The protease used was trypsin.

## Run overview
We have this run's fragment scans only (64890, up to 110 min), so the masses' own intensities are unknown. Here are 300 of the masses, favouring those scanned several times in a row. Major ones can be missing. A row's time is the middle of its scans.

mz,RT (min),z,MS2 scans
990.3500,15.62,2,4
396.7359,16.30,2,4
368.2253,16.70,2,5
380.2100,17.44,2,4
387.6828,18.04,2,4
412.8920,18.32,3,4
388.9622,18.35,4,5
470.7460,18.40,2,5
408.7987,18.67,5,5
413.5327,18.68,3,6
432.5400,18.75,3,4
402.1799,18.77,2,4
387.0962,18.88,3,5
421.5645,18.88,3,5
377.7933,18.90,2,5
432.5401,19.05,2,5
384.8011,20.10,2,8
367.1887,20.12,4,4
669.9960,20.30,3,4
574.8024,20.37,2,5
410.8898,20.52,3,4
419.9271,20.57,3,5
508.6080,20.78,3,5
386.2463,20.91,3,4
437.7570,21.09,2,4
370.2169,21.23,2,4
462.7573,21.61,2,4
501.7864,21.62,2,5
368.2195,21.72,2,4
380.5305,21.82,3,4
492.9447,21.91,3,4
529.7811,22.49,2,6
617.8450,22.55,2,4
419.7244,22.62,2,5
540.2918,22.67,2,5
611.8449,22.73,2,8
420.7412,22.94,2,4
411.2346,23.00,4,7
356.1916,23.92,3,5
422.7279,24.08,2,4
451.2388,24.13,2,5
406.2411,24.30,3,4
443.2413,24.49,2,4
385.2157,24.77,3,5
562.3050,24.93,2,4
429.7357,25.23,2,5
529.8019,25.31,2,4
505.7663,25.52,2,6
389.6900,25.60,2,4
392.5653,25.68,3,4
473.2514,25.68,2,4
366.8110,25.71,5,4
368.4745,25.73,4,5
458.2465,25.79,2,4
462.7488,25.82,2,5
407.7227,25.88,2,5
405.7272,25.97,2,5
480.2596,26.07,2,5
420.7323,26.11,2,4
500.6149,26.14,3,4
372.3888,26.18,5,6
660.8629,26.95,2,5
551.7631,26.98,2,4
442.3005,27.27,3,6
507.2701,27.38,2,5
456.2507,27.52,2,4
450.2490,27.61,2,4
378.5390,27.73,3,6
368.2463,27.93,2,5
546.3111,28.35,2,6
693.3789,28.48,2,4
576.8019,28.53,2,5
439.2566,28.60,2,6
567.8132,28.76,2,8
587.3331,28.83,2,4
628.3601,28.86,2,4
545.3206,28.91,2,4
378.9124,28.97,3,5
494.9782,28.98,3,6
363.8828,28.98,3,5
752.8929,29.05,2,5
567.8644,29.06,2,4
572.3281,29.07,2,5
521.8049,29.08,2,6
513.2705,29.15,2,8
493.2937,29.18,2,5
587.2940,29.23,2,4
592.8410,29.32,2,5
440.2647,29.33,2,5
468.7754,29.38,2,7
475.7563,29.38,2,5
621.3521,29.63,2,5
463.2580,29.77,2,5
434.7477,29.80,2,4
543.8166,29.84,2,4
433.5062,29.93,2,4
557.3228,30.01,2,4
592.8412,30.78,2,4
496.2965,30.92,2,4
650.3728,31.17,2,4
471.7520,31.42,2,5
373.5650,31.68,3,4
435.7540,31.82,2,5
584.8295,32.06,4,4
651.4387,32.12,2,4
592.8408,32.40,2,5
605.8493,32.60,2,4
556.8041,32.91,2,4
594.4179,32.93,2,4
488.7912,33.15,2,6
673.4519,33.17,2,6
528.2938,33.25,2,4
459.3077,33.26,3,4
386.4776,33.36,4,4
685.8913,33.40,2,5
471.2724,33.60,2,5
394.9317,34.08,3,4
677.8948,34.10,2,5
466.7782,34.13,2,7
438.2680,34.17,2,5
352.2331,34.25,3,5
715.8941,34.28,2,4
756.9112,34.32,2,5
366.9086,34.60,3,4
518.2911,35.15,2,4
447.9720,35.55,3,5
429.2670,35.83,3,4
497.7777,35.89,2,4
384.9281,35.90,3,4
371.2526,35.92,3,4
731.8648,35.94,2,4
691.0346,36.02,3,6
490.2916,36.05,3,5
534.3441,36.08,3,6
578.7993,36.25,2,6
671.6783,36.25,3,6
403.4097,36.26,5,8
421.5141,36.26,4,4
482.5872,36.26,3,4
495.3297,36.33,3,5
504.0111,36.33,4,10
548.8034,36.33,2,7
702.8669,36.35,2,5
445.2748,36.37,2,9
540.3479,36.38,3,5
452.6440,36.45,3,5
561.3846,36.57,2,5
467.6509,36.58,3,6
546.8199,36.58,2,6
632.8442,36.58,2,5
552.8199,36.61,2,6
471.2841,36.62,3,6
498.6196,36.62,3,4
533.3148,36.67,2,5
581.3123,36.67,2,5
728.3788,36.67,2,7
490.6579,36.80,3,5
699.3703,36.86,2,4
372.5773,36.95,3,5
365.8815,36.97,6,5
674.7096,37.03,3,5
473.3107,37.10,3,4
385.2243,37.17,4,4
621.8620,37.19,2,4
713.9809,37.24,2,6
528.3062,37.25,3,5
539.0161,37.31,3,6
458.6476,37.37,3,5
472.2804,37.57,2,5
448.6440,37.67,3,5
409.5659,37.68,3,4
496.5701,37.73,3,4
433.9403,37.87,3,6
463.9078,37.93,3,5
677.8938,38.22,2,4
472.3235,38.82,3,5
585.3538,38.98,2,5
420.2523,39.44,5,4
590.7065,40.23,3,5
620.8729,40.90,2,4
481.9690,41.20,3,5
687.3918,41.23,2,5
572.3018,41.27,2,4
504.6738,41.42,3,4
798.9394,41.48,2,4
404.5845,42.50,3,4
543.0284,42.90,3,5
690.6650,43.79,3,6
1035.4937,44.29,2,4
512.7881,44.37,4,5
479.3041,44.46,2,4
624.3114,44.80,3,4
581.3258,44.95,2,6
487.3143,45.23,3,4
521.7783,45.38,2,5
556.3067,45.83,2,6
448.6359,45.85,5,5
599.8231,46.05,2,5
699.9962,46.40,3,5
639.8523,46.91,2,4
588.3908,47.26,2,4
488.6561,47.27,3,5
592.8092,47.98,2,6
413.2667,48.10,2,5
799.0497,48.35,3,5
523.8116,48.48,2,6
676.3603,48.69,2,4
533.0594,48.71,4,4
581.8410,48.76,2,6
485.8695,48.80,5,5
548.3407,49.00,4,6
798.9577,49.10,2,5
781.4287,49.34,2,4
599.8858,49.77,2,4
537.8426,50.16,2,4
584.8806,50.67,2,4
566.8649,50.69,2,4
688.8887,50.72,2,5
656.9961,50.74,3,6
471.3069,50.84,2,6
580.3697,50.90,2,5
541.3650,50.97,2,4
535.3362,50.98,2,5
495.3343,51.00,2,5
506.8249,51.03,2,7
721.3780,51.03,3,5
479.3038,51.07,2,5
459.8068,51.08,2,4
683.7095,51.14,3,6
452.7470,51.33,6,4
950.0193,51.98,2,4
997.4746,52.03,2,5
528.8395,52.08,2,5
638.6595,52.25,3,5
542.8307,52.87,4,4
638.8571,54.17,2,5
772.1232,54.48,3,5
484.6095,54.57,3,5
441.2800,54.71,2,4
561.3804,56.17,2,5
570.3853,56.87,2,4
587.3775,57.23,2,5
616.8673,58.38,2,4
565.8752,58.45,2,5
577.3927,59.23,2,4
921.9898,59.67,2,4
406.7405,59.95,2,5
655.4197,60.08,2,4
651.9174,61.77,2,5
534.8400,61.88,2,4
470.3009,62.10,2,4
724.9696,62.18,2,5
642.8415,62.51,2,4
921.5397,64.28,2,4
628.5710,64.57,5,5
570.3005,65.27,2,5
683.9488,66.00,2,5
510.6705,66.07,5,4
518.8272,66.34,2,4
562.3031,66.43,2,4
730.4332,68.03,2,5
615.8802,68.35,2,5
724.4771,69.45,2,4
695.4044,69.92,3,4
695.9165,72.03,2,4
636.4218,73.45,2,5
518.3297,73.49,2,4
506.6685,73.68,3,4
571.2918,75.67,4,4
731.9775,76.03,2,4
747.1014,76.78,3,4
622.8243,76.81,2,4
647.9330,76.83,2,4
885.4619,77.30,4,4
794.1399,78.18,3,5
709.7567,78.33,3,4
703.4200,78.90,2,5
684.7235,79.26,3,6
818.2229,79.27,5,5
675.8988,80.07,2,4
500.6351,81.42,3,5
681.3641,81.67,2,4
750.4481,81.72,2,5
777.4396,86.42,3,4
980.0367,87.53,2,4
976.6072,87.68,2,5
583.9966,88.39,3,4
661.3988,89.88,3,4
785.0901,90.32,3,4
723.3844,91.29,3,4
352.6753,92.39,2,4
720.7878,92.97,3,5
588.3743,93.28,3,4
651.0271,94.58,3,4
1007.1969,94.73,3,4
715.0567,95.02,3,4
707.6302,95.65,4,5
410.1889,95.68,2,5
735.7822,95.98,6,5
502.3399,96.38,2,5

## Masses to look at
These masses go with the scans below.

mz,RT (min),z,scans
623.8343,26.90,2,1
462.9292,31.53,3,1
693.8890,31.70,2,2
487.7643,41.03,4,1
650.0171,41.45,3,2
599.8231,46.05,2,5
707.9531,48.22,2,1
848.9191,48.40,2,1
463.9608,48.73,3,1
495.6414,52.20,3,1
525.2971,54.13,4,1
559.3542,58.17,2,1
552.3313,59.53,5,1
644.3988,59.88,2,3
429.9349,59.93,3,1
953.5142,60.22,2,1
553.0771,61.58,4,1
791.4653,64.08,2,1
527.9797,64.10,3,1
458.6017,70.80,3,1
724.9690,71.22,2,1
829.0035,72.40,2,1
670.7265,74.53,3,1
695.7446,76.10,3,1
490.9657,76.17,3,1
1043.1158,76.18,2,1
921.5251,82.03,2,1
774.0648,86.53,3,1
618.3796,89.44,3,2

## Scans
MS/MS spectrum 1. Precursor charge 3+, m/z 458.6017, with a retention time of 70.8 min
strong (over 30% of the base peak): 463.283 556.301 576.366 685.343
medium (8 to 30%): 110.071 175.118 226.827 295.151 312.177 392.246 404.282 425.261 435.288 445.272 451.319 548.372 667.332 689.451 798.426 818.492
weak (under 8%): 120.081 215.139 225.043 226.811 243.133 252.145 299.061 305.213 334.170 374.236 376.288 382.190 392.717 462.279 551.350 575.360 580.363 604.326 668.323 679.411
Fragment annotation:
mz,ion
175.118,y1 +R
312.177,y2 +H
425.261,y3 +I
556.301,y4 +M
685.343,y5 +E
798.426,y6 +L
392.246,b1 +[TMTpro]-S
463.283,b2 +A
576.366,b3 +L
689.451,b4 +L
818.492,b5 +E
295.151,y2-NH3
667.332,y5-H2O
668.323,y5-NH3
334.170,y5-H2O++
445.272,b2-H2O
435.288,a2
548.372,a3
215.139,int(LE-CO)
243.133,int(LE)
382.190,int(MIH)
110.071,Imm-H
305.213,whole tag
Sequences that fit:
1) [TMTpro]-SALLEMIHR 99%

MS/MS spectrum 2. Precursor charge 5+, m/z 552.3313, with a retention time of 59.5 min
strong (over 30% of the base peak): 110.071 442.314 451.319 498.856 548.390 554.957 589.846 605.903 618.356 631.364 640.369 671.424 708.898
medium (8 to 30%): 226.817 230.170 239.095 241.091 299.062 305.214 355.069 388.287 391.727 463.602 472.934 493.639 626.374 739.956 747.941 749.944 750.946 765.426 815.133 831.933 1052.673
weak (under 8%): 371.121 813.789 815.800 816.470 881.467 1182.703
Fragment annotation:
mz,ion
451.319,y1 +K[TMTpro]
442.314,y2++ +K[TMTpro]
498.856,y3++ +L
548.390,y4++ +V
605.903,y5++ +D
671.424,y6++ +M
739.956,y7++ +H
493.639,y7+++
391.727,b4++
589.846,b8++
640.369,b9++ +T
708.898,b10++ +H
472.934,b10+++
831.933,b12++ +MD
554.957,b12+++
881.467,b13++ +V
765.426,b4-NH3
631.364,b9-H2O++
110.071,Imm-H
305.214,whole tag
Sequences that fit:
1) [TMTpro]-GTYRPVTVTHMDVLK[TMTpro]K[TMTpro] 99%

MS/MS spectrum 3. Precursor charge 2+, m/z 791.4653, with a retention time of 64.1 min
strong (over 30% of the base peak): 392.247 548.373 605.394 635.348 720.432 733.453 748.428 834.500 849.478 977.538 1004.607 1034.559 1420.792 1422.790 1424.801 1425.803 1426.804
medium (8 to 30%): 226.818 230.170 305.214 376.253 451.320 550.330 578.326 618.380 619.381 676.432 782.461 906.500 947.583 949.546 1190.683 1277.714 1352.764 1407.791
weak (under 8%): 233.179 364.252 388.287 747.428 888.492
Fragment annotation:
mz,ion
451.320,y1 +K[TMTpro]
548.373,y2 +P
605.394,y3 +G
676.432,y4 +A
733.453,y5 +G
834.500,y6 +T
947.583,y7 +L
1004.607,y8 +G
1190.683,y9 +W
392.247,b1 +[TMTpro]-S
578.326,b2 +W
635.348,b3 +G
748.428,b4 +L
849.478,b5 +T
906.500,b6 +G
977.538,b7 +A
1034.559,b8 +G
888.492,b6-H2O
364.252,a1
550.330,a2
720.432,a4
949.546,a7
782.461,precursor-H2O++
305.214,whole tag
Sequences that fit:
1) [TMTpro]-SWGLTGAGPK[TMTpro] 99%

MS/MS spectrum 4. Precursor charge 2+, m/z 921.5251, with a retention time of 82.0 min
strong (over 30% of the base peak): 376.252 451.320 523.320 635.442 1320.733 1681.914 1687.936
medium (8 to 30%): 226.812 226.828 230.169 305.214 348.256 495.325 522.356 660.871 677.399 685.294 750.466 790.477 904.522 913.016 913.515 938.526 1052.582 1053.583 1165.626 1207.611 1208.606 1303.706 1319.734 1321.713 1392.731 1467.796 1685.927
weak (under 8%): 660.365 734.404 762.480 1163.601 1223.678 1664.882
Fragment annotation:
mz,ion
451.320,y1 +K[TMTpro]
522.356,y2 +A
635.442,y3 +L
750.466,y4 +D
938.526,y6 +GM
1052.582,y7 +N
1319.734,y10 +PGL
660.365,y10++
376.252,b1 +[TMTpro]-A
523.320,b2 +F
677.399,b4 +PG
790.477,b5 +L
904.522,b6 +N
1207.611,b9 +GMD
348.256,a1
495.325,a2
762.480,a5
913.016,precursor-NH3++
305.214,whole tag
660.871,y10++ iso1
913.515,precursor-NH3++ iso1
1053.583,y7 iso1
Sequences that fit:
1) [TMTpro]-AFPGLNGMDLAK[TMTpro] 99%

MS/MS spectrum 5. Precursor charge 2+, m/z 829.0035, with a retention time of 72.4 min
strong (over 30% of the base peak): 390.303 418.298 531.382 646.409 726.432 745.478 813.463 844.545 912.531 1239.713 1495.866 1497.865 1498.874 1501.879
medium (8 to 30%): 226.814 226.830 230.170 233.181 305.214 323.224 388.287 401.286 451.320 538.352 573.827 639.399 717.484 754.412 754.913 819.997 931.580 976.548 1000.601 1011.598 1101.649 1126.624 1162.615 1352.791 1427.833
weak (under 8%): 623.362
Fragment annotation:
mz,ion
451.320,y1 +K[TMTpro]
538.352,y2 +S
639.399,y3 +T
726.432,y4 +S
813.463,y5 +S
912.531,y6 +V
1011.598,y7 +V
1126.624,y8 +D
1239.713,y9 +I
418.298,b1 +[TMTpro]-I
531.382,b2 +I
646.409,b3 +D
745.478,b4 +V
844.545,b5 +V
931.580,b6 +S
1000.601,b7-H2O
1101.649,b8-H2O
390.303,a1
717.484,a4
819.997,precursor-H2O++
305.214,whole tag
Sequences that fit:
1) [TMTpro]-IIDVVSSTSK[TMTpro] 99%

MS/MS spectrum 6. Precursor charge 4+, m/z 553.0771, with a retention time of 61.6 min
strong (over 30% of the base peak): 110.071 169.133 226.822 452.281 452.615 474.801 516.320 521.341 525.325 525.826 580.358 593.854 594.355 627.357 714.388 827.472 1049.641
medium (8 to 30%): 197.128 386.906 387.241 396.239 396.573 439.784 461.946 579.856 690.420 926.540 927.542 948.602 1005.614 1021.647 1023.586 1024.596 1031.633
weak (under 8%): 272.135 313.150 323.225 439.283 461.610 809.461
Fragment annotation:
mz,ion
627.357,y6
714.388,y7 +S
827.472,y8 +L
926.540,y9 +V
1023.586,y10 +P
439.283,b5++
948.602,b6 +A
474.801,b6++
1049.641,b7 +T
525.325,b7++
593.854,b8++ +H
396.239,b8+++
461.610,b10+++ +PV
272.135,y2-NH3
809.461,y8-H2O
690.420,b3-NH3
1031.633,b7-H2O
516.320,b7-H2O++
1021.647,a7
169.133,int(PV-CO)
197.128,int(PV)
313.150,int(SGPA)
110.071,Imm-H
396.573,b8+++ iso1
439.784,b5++ iso1
461.946,b10+++ iso1
525.826,b7++ iso1
594.355,b8++ iso1
1024.596,y10 iso1
Sequences that fit:
1) [TMTpro]-RVFAVATHPVLSGPAINR 90%

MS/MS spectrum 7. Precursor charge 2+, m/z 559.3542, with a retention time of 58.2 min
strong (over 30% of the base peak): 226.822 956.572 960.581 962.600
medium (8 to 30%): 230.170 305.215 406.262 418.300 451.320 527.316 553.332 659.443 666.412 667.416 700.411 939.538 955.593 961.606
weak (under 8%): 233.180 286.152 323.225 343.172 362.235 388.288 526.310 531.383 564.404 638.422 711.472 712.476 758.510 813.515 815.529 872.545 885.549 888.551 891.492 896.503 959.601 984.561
Fragment annotation:
mz,ion
700.411,y7
418.300,b1 +[TMTpro]-L
531.383,b2 +L
659.443,b3 +Q
758.510,b4 +V
815.529,b5 +G
872.545,b6 +G
286.152,y3-NH3
343.172,y4-NH3
305.215,whole tag
Sequences that fit:
1) [TMTpro]-LLQVGGAR 90%

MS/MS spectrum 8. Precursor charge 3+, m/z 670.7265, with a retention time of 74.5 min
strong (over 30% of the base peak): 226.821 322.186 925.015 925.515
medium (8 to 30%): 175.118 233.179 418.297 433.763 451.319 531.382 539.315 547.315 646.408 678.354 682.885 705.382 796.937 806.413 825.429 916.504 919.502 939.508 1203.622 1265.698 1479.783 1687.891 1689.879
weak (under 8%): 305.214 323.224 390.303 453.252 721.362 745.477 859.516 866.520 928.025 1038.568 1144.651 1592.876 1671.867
Fragment annotation:
mz,ion
175.118,y1 +R
866.520,y4 +MQK[TMTpro]
433.763,y4++
1038.568,y6 +GD
1265.698,y8 +NL
682.885,y9++ +V
1479.783,y10 +D
1592.876,y11 +I
796.937,y11++
418.297,b1 +[TMTpro]-L
531.382,b2 +I
646.408,b3 +D
745.477,b4 +V
859.516,b5 +N
1144.651,b8 +LGD
390.303,a1
305.214,whole tag
Sequences that fit:
1) [TMTpro]-LIDVNLGDMQK[TMTpro]R 99%

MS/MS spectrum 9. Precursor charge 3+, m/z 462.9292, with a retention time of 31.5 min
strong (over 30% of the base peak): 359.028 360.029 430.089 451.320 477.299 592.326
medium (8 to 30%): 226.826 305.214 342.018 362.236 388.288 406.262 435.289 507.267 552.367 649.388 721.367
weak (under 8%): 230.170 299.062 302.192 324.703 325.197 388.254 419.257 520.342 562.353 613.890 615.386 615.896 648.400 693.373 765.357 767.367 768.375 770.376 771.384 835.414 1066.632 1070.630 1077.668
Fragment annotation:
mz,ion
451.320,y1 +K[TMTpro]
552.367,y2 +T
406.262,b1 +[TMTpro]-T
477.299,b2 +A
592.326,b3 +D
721.367,b4 +E
835.414,b5 +N
648.400,y3-H2O
649.388,y3-NH3
324.703,y3-H2O++
325.197,y3-NH3++
693.373,a4
305.214,whole tag
Sequences that fit:
1) [TMTpro]-TADENTK[TMTpro] 99%

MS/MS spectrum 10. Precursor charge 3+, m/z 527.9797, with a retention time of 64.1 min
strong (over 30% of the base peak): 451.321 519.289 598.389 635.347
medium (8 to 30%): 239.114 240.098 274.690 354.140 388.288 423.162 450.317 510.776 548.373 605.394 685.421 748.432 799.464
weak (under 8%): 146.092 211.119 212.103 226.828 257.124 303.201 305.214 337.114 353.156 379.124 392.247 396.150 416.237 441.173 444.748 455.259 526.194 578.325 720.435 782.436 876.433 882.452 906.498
Same neutral mass as scan 3, at another charge and at about the same time. Shared peaks include scan 3's b1, b2, b3, b4, b6, y1, y2 and y3.
Fragment annotation:
mz,ion
451.321,y1 +K[TMTpro]
548.373,y2 +P
274.690,y2++
605.394,y3 +G
303.201,y3++
392.247,b1 +[TMTpro]-S
578.325,b2 +W
635.347,b3 +G
748.432,b4 +L
906.498,b6 +TG
720.435,a4
305.214,whole tag
Sequences that fit:
1) [TMTpro]-SWGLTGAGPK[TMTpro] 99%

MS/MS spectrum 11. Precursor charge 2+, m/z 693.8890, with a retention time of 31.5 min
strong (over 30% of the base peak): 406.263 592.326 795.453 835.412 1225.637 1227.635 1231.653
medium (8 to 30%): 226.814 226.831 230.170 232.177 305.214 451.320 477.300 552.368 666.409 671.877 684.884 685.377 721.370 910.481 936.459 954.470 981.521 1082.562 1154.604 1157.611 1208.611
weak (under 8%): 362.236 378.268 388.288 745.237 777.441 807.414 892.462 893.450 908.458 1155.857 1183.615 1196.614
Same neutral mass as scan 9, at another charge and at about the same time. The peaks in common include that scan's b1, b2, b3, b4, b5, y1 and y2.
Fragment annotation:
mz,ion
451.320,y1 +K[TMTpro]
552.368,y2 +T
666.409,y3 +N
795.453,y4 +E
910.481,y5 +D
981.521,y6 +A
406.263,b1 +[TMTpro]-T
477.300,b2 +A
592.326,b3 +D
721.370,b4 +E
835.412,b5 +N
936.459,b6 +T
777.441,y4-H2O
892.462,y5-H2O
893.450,y5-NH3
378.268,a1
807.414,a5
684.884,precursor-H2O++
685.377,precursor-NH3++
305.214,whole tag
Sequences that fit:
1) [TMTpro]-TADENTK[TMTpro] 99%

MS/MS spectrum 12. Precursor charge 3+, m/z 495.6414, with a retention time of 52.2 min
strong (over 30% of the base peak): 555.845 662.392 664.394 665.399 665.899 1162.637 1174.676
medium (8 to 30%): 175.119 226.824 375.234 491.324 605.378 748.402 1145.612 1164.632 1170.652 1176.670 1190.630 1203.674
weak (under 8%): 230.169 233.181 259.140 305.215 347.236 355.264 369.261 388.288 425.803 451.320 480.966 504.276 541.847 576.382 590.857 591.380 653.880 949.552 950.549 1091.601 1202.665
Fragment annotation:
mz,ion
175.119,y1 +R
375.234,y3 +VT
504.276,y4 +E
748.402,y6 +LM
369.261,b1++ +[TMTpro]-K[TMTpro]
425.803,b2++ +L
491.324,b3++ +M
555.845,b4++ +E
605.378,b5++ +V
259.140,y2-NH3
305.215,whole tag
Sequences that fit:
1) [TMTpro]-K[TMTpro]LMEVTR 99%

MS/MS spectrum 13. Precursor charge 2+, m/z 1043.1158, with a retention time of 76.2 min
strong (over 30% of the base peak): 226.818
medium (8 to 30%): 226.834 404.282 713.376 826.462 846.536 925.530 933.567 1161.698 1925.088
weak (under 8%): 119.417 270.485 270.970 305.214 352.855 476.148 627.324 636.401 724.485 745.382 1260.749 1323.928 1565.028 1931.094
Fragment annotation:
mz,ion
636.401,y3 +GQK[TMTpro]
846.536,y5 +PL
933.567,y6 +S
713.376,b4
826.462,b5 +L
925.530,b6 +V
305.214,whole tag
Sequences that fit:
1) [TMTpro]-STGYLVGGISPLGQK[TMTpro] 90%

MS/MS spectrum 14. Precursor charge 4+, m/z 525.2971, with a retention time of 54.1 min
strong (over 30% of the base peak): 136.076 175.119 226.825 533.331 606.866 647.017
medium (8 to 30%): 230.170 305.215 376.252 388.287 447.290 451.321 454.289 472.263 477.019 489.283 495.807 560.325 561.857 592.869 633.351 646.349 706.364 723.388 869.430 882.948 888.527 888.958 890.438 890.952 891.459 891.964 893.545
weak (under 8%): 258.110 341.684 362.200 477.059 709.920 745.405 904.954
Fragment annotation:
mz,ion
175.119,y1 +R
489.283,y4 +TGR
560.325,y5 +A
723.388,y6 +Y
362.200,y6++
376.252,b1 +[TMTpro]-A
447.290,b2 +A
633.351,b4 +AD
533.331,b5++ +K[TMTpro]
606.866,b6++ +F
472.263,y4-NH3
706.364,y6-NH3
869.430,y7-NH3
258.110,int(AAD)
136.076,Imm-Y
305.215,whole tag
Sequences that fit:
1) [TMTpro]-AAADK[TMTpro]FYYATGRR 99%

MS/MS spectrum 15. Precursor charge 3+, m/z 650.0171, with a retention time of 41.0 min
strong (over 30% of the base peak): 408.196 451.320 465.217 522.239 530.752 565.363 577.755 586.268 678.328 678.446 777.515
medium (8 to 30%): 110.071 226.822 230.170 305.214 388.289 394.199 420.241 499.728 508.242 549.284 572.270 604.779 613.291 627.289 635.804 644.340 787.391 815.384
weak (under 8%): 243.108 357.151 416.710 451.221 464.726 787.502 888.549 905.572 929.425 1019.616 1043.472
Fragment annotation:
mz,ion
451.320,y1 +K[TMTpro]
565.363,y2 +N
678.446,y3 +L
777.515,y4 +V
905.572,y5 +Q
1019.616,y6 +N
420.241,b1 +[TMTpro]-D
549.284,b2 +E
678.328,b3 +E
815.384,b4 +H
408.196,b4++
929.425,b5 +N
465.217,b5++
1043.472,b6 +N
522.239,b6++
586.268,b7++ +Q
635.804,b8++ +V
888.549,y5-NH3
577.755,b7-NH3++
627.289,b8-NH3++
787.391,a4
644.340,precursor-NH3+++
243.108,int(NQ)
357.151,int(NNQ)
110.071,Imm-H
305.214,whole tag
Sequences that fit:
1) [TMTpro]-DEEHNNQVLNK[TMTpro] 99%

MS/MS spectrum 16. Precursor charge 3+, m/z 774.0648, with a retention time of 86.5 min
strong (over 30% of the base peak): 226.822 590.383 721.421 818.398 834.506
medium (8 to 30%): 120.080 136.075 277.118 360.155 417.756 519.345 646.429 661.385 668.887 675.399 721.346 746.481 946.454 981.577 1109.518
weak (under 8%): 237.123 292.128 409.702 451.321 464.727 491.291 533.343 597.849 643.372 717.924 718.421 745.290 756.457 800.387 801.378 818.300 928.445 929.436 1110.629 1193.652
Fragment annotation:
mz,ion
721.346,y7
818.398,y8 +P
409.702,y8++
946.454,y9 +Q
1109.518,y10 +Y
800.387,y14++
519.345,b2 +[TMTpro]-TL
590.383,b3 +A
721.421,b4 +M
834.506,b5 +I
981.577,b6 +F
1110.629,b7 +E
801.378,y8-NH3
928.445,y9-H2O
929.436,y9-NH3
464.727,y9-H2O++
1193.652,b8-H2O
277.118,int(FE)
292.128,int(YQ)
120.080,Imm-F
136.075,Imm-Y
Sequences that fit:
1) [TMTpro]-TLAMIFETYQPGTTTGER 99%

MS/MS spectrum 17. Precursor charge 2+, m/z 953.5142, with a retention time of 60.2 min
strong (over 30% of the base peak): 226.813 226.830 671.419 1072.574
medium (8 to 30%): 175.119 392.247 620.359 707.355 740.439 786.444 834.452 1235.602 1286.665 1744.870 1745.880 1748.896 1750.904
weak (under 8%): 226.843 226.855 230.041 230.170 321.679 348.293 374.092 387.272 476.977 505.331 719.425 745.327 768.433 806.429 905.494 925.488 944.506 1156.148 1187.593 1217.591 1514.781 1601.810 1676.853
Fragment annotation:
mz,ion
175.119,y1 +R
387.272,y3 +VI
671.419,y6 +GQV
786.444,y7 +N[Deamidated]
1072.574,y10 +ANT
1187.593,y11 +D
1286.665,y12 +V
1514.781,y14 +LD
392.247,b1 +[TMTpro]-S
505.331,b2 +L
620.359,b3 +D
719.425,b4 +V
834.452,b5 +D
905.494,b6 +A
1235.602,b9 +NTN[Deamidated]
1217.591,b9-H2O
1601.810,b13-NH3
944.506,precursor-H2O++
Sequences that fit:
1) [TMTpro]-SLDVDANTN[Deamidated]GQVVIR 99%

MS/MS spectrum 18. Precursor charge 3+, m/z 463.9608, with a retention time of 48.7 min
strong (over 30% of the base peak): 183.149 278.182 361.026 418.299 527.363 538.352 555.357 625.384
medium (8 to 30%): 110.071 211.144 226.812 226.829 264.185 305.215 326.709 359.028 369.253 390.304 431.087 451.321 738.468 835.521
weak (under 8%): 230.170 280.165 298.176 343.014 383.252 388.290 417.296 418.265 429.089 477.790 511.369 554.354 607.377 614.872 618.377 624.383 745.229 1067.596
Fragment annotation:
mz,ion
451.321,y1 +K[TMTpro]
538.352,y2 +S
625.384,y3 +S
738.468,y4 +L
835.521,y5 +P
418.265,y5++
418.299,b1 +[TMTpro]-L
555.357,b2 +H
278.182,b2++
326.709,b3++ +P
383.252,b4++ +L
607.377,y3-H2O
477.790,y6-H2O++
390.304,a1
527.363,a2
183.149,int(PL-CO)
211.144,int(PL)
280.165,int(PLS-H2O)
298.176,int(PLS)
110.071,Imm-H
305.215,whole tag
Sequences that fit:
1) [TMTpro]-LHPLSSK[TMTpro] 99%

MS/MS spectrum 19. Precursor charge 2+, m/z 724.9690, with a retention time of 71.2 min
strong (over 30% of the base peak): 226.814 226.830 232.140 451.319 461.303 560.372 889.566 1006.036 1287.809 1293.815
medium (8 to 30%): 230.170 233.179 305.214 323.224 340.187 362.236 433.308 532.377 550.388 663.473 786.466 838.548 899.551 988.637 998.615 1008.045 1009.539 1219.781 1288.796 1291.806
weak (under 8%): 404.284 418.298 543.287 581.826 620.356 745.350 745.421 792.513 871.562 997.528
Fragment annotation:
mz,ion
451.319,y1 +K[TMTpro]
550.388,y2 +V
663.473,y3 +L
792.513,y4 +Q[Deamidated]
889.566,y5 +P
988.637,y6 +V
362.236,b1 +[TMTpro]-G
461.303,b2 +V
560.372,b3 +V
786.466,b5 +PQ[Deamidated]
899.551,b6 +L
998.615,b7 +V
433.308,a2
532.377,a3
340.187,int(PQ[Deamidated]L)
305.214,whole tag
Sequences that fit:
1) [TMTpro]-GVVPQ[Deamidated]LVK[TMTpro] 99%

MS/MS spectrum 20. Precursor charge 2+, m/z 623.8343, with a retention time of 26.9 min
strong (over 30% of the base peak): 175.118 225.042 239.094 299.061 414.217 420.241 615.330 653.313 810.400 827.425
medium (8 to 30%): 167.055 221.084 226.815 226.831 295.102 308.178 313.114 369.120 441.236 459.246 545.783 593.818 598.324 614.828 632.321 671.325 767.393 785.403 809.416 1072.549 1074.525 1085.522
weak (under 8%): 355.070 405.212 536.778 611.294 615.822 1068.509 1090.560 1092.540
Fragment annotation:
mz,ion
175.118,y1 +R
308.178,y4++ +FHR
827.425,y6 +PD
414.217,y6++
420.241,b1 +[TMTpro]-D
632.321,b3 +PD
1072.549,b6 +FHR
536.778,b6++
598.324,y4-NH3
809.416,y6-H2O
810.400,y6-NH3
405.212,y6-H2O++
614.828,precursor-H2O++
441.236,int(FHR)
653.313,int(PDFHR)
Sequences that fit:
1) [TMTpro]-DPDFHRR 40%

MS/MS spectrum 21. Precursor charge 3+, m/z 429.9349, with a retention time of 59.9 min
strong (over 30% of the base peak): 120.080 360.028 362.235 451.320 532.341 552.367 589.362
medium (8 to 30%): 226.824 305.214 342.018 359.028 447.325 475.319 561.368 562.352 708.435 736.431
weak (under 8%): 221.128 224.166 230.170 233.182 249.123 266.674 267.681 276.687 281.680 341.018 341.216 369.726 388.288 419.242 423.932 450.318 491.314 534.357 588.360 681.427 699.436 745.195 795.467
Fragment annotation:
mz,ion
451.320,y1 +K[TMTpro]
552.367,y2 +T
276.687,y2++
699.436,y3 +F
362.235,b1 +[TMTpro]-G
475.319,b2 +I
532.341,b3 +G
589.362,b4 +G
736.431,b5 +F
534.357,y2-H2O
267.681,y2-H2O++
681.427,y3-H2O
341.216,y3-H2O++
369.726,y4-H2O++
795.467,y5-H2O
447.325,a2
561.368,a4
708.435,a5
423.932,precursor-H2O+++
221.128,int(FT-CO)
249.123,int(FT)
120.080,Imm-F
305.214,whole tag
Sequences that fit:
1) [TMTpro]-GIGGFTK[TMTpro] 99%

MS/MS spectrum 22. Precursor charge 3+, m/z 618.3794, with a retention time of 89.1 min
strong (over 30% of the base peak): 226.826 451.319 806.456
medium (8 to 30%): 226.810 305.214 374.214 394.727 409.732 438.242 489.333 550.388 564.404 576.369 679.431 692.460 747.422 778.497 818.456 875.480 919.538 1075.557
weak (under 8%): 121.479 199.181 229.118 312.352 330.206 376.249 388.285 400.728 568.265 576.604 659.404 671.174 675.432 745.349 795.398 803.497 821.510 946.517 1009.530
Fragment annotation:
mz,ion
451.319,y1 +K[TMTpro]
564.404,y2 +I
692.460,y3 +Q
821.510,y4 +E
576.369,b3 +[TMTpro]-TGI
806.456,b5 +TE
919.538,b6 +L
675.432,y3-NH3
803.497,y4-H2O
659.404,b4-H2O
305.214,whole tag
Sequences that fit:
1) [TMTpro]-TGITELLEQIK[TMTpro] 99%
Apparently also in the isolation window: [TMTpro]-ALEEAGAEVEVK[TMTpro], 3+, precursor 618.36. Ions: b2 489.333, y2 550.388, y3 679.431, b4 747.422, y4 778.497, b5 818.456, b6 875.480, b7 946.517, b8 1075.557

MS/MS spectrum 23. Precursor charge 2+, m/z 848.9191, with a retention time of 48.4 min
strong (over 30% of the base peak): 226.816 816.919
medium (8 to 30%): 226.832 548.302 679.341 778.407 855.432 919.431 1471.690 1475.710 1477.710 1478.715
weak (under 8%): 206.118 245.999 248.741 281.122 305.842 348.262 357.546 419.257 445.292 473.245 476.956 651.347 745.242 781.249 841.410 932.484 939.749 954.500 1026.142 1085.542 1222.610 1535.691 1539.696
Fragment annotation:
mz,ion
919.431,y9
419.257,b1 +[TMTpro]-N
548.302,b2 +E
679.341,b3 +M
778.407,b4 +V
932.484,b6 +PG
473.245,y5-CH4SO
855.432,y9-CH4SO
954.500,y10-CH4SO
1085.542,y11-CH4SO
651.347,a3
816.919,precursor-CH4SO++
Sequences that fit:
1) [TMTpro]-NEMVPGVEGGM[Oxidation]TR 90%

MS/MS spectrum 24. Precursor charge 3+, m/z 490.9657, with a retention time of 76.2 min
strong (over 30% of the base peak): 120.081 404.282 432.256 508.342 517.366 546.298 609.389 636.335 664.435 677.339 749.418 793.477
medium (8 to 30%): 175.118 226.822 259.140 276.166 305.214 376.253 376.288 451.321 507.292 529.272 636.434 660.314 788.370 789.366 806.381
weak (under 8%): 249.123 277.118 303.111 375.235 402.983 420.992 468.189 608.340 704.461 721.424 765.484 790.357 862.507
Fragment annotation:
mz,ion
451.321,y1 +K[TMTpro]
508.342,y2 +G
609.389,y3 +T
376.253,b1 +[TMTpro]-A
507.292,b2 +M
636.335,b3 +E
749.418,b4 +L
862.507,b5 +L
704.461,y4-H2O
608.340,a3
721.424,a4
305.214,whole tag
Sequences that fit:
1) [TMTpro]-AMELLTGK[TMTpro] 99%
Apparently also in the isolation window: [TMTpro]-VLFEMNGVTR, 3+, precursor 490.61. Ions: y1 175.118, y2 276.166, y3 375.235, y4 432.256, b2 517.366, y5 546.298, b3 664.435, y6 677.339, b4 793.477, y7 806.381

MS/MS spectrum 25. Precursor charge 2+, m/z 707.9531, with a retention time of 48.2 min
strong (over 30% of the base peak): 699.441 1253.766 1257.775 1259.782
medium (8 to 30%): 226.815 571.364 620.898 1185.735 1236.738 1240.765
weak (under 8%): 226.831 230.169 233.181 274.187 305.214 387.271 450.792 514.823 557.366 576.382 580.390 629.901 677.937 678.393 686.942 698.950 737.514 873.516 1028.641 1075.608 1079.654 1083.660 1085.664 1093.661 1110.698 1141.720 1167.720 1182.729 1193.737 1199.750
Fragment annotation:
mz,ion
274.187,y2 +VR
387.271,y3 +I
678.393,y6 +FSG
737.514,b1 +[TMTpro]-K[TMTpro]
1028.641,b4 +FSG
514.823,b4++
1141.720,b5 +I
571.364,b5++
620.898,b6++ +V
698.950,precursor-H2O++
699.441,precursor-NH3++
305.214,whole tag
Sequences that fit:
1) [TMTpro]-K[TMTpro]FSGIVR 55%

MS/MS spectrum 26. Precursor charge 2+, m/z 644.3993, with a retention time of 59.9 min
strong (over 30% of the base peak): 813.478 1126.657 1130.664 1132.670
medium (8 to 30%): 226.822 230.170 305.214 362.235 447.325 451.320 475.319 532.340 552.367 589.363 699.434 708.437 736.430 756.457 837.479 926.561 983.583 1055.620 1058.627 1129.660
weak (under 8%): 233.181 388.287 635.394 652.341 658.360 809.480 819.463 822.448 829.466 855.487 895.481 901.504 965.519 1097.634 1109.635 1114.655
Same neutral mass as scan 21, in a different charge state and at about the same time. The peaks in common include scan 21's b1, b2, b3, b4, b5, y1, y2 and y3.
Fragment annotation:
mz,ion
451.320,y1 +K[TMTpro]
552.367,y2 +T
699.434,y3 +F
756.457,y4 +G
813.478,y5 +G
926.561,y6 +I
362.235,b1 +[TMTpro]-G
475.319,b2 +I
532.340,b3 +G
589.363,b4 +G
736.430,b5 +F
837.479,b6 +T
819.463,b6-H2O
447.325,a2
708.437,a5
809.480,a6
635.394,precursor-H2O++
305.214,whole tag
Sequences that fit:
1) [TMTpro]-GIGGFTK[TMTpro] 99%

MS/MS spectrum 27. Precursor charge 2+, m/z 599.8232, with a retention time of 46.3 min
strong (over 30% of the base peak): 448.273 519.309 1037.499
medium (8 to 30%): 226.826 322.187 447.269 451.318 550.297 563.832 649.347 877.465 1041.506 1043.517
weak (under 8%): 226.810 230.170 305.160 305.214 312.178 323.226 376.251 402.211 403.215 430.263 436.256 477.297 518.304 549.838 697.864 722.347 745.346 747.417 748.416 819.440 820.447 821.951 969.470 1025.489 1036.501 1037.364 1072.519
Fragment annotation:
mz,ion
322.187,y2 +FR
550.297,y4 +VE
722.347,y6 +GD
376.251,b1 +[TMTpro]-A
477.297,b2 +T
649.347,b4 +GD
748.416,b5 +V
877.465,b6 +E
305.160,y2-NH3
305.214,whole tag
Sequences that fit:
1) [TMTpro]-ATGDVEFR 98%

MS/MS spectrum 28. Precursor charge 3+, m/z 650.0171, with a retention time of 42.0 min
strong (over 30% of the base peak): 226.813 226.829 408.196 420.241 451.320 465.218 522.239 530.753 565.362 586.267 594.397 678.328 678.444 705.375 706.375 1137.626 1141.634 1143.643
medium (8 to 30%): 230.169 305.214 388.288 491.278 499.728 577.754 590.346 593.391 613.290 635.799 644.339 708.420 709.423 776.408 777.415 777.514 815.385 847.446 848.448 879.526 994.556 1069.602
The same precursor as scan 15. The peaks in common include scan 15's b5++, b6++, b7++, b8++, y1, y2, y3 and y4.
Fragment annotation:
mz,ion
451.320,y1 +K[TMTpro]
565.362,y2 +N
678.444,y3 +L
777.514,y4 +V
420.241,b1 +[TMTpro]-D
678.328,b3 +EE
815.385,b4 +H
408.196,b4++
465.218,b5++ +N
522.239,b6++ +N
586.267,b7++ +Q
635.799,b8++ +V
577.754,b7-NH3++
644.339,precursor-NH3+++
305.214,whole tag
Sequences that fit:
1) [TMTpro]-DEEHNNQVLNK[TMTpro] 99%

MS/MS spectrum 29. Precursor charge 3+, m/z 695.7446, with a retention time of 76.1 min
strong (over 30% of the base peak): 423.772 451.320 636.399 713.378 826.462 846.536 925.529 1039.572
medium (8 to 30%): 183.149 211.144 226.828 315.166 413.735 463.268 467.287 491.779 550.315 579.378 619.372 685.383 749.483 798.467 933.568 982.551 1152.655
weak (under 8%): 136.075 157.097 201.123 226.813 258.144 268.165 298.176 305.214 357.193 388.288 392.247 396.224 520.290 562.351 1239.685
The same neutral mass as scan 13, at another charge and at about the same time. Recurring here: that scan's b4, b5, b6, y3, y5 and y6.
Fragment annotation:
mz,ion
451.320,y1 +K[TMTpro]
579.378,y2 +Q
636.399,y3 +G
749.483,y4 +L
846.536,y5 +P
423.772,y5++
933.568,y6 +S
467.287,y6++
392.247,b1 +[TMTpro]-S
550.315,b3 +TG
713.378,b4 +Y
826.462,b5 +L
925.529,b6 +V
982.551,b7 +G
1039.572,b8 +G
1152.655,b9 +I
1239.685,b10 +S
562.351,y2-NH3
619.372,y3-NH3
685.383,a4
798.467,a5
157.097,int(VG)
183.149,int(PL-CO)
201.123,int(IS)
211.144,int(PL)
258.144,int(GIS)
268.165,int(PLG)
298.176,int(ISP)
315.166,int(GGIS)
396.224,int(PLGQ)
136.075,Imm-Y
305.214,whole tag
Sequences that fit:
1) [TMTpro]-STGYLVGGISPLGQK[TMTpro] 99%

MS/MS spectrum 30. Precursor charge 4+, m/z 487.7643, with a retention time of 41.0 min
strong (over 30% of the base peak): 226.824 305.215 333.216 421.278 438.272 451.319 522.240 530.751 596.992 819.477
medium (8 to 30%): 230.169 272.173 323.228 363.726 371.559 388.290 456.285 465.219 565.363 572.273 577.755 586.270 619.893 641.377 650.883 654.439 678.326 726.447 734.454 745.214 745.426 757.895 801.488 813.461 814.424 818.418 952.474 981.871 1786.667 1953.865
The same neutral mass as scan 15, in a different charge state and at about the same time. Recurring here: scan 15's b3, b5++, b6++, b7++, y1 and y2.
Fragment annotation:
mz,ion
451.319,y1 +K[TMTpro]
565.363,y2 +N
678.326,b3 +[TMTpro]-DEE
465.219,b5++ +HN
522.240,b6++ +N
586.270,b7++ +Q
577.755,b7-NH3++
305.215,whole tag
Sequences that fit:
1) [TMTpro]-DEEHNNQVLNK[TMTpro] 99%

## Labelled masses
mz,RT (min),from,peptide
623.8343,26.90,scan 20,[TMTpro]-DPDFHRR (only a guess)
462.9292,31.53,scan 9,[TMTpro]-TADENTK[TMTpro]
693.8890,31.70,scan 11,[TMTpro]-TADENTK[TMTpro]
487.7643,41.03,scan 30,[TMTpro]-DEEHNNQVLNK[TMTpro]
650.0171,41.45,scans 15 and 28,[TMTpro]-DEEHNNQVLNK[TMTpro]
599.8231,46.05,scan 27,[TMTpro]-ATGDVEFR
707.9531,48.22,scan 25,[TMTpro]-K[TMTpro]FSGIVR (uncertain)
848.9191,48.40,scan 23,[TMTpro]-NEMVPGVEGGM[Oxidation]TR
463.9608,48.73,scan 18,[TMTpro]-LHPLSSK[TMTpro]
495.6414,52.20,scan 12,[TMTpro]-K[TMTpro]LMEVTR
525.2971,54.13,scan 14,[TMTpro]-AAADK[TMTpro]FYYATGRR
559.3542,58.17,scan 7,[TMTpro]-LLQVGGAR
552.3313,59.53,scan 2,[TMTpro]-GTYRPVTVTHMDVLK[TMTpro]K[TMTpro]
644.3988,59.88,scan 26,[TMTpro]-GIGGFTK[TMTpro]
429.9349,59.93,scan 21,[TMTpro]-GIGGFTK[TMTpro]
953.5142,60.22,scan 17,[TMTpro]-SLDVDANTN[Deamidated]GQVVIR
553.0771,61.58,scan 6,[TMTpro]-RVFAVATHPVLSGPAINR
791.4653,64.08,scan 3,[TMTpro]-SWGLTGAGPK[TMTpro]
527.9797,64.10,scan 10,[TMTpro]-SWGLTGAGPK[TMTpro]
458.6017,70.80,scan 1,[TMTpro]-SALLEMIHR
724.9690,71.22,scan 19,[TMTpro]-GVVPQ[Deamidated]LVK[TMTpro]
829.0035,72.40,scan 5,[TMTpro]-IIDVVSSTSK[TMTpro]
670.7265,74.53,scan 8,[TMTpro]-LIDVNLGDMQK[TMTpro]R
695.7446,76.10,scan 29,[TMTpro]-STGYLVGGISPLGQK[TMTpro]
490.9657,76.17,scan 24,[TMTpro]-AMELLTGK[TMTpro]
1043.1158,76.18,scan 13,[TMTpro]-STGYLVGGISPLGQK[TMTpro]
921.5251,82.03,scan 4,[TMTpro]-AFPGLNGMDLAK[TMTpro]
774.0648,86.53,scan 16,[TMTpro]-TLAMIFETYQPGTTTGER
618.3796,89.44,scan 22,[TMTpro]-TGITELLEQIK[TMTpro]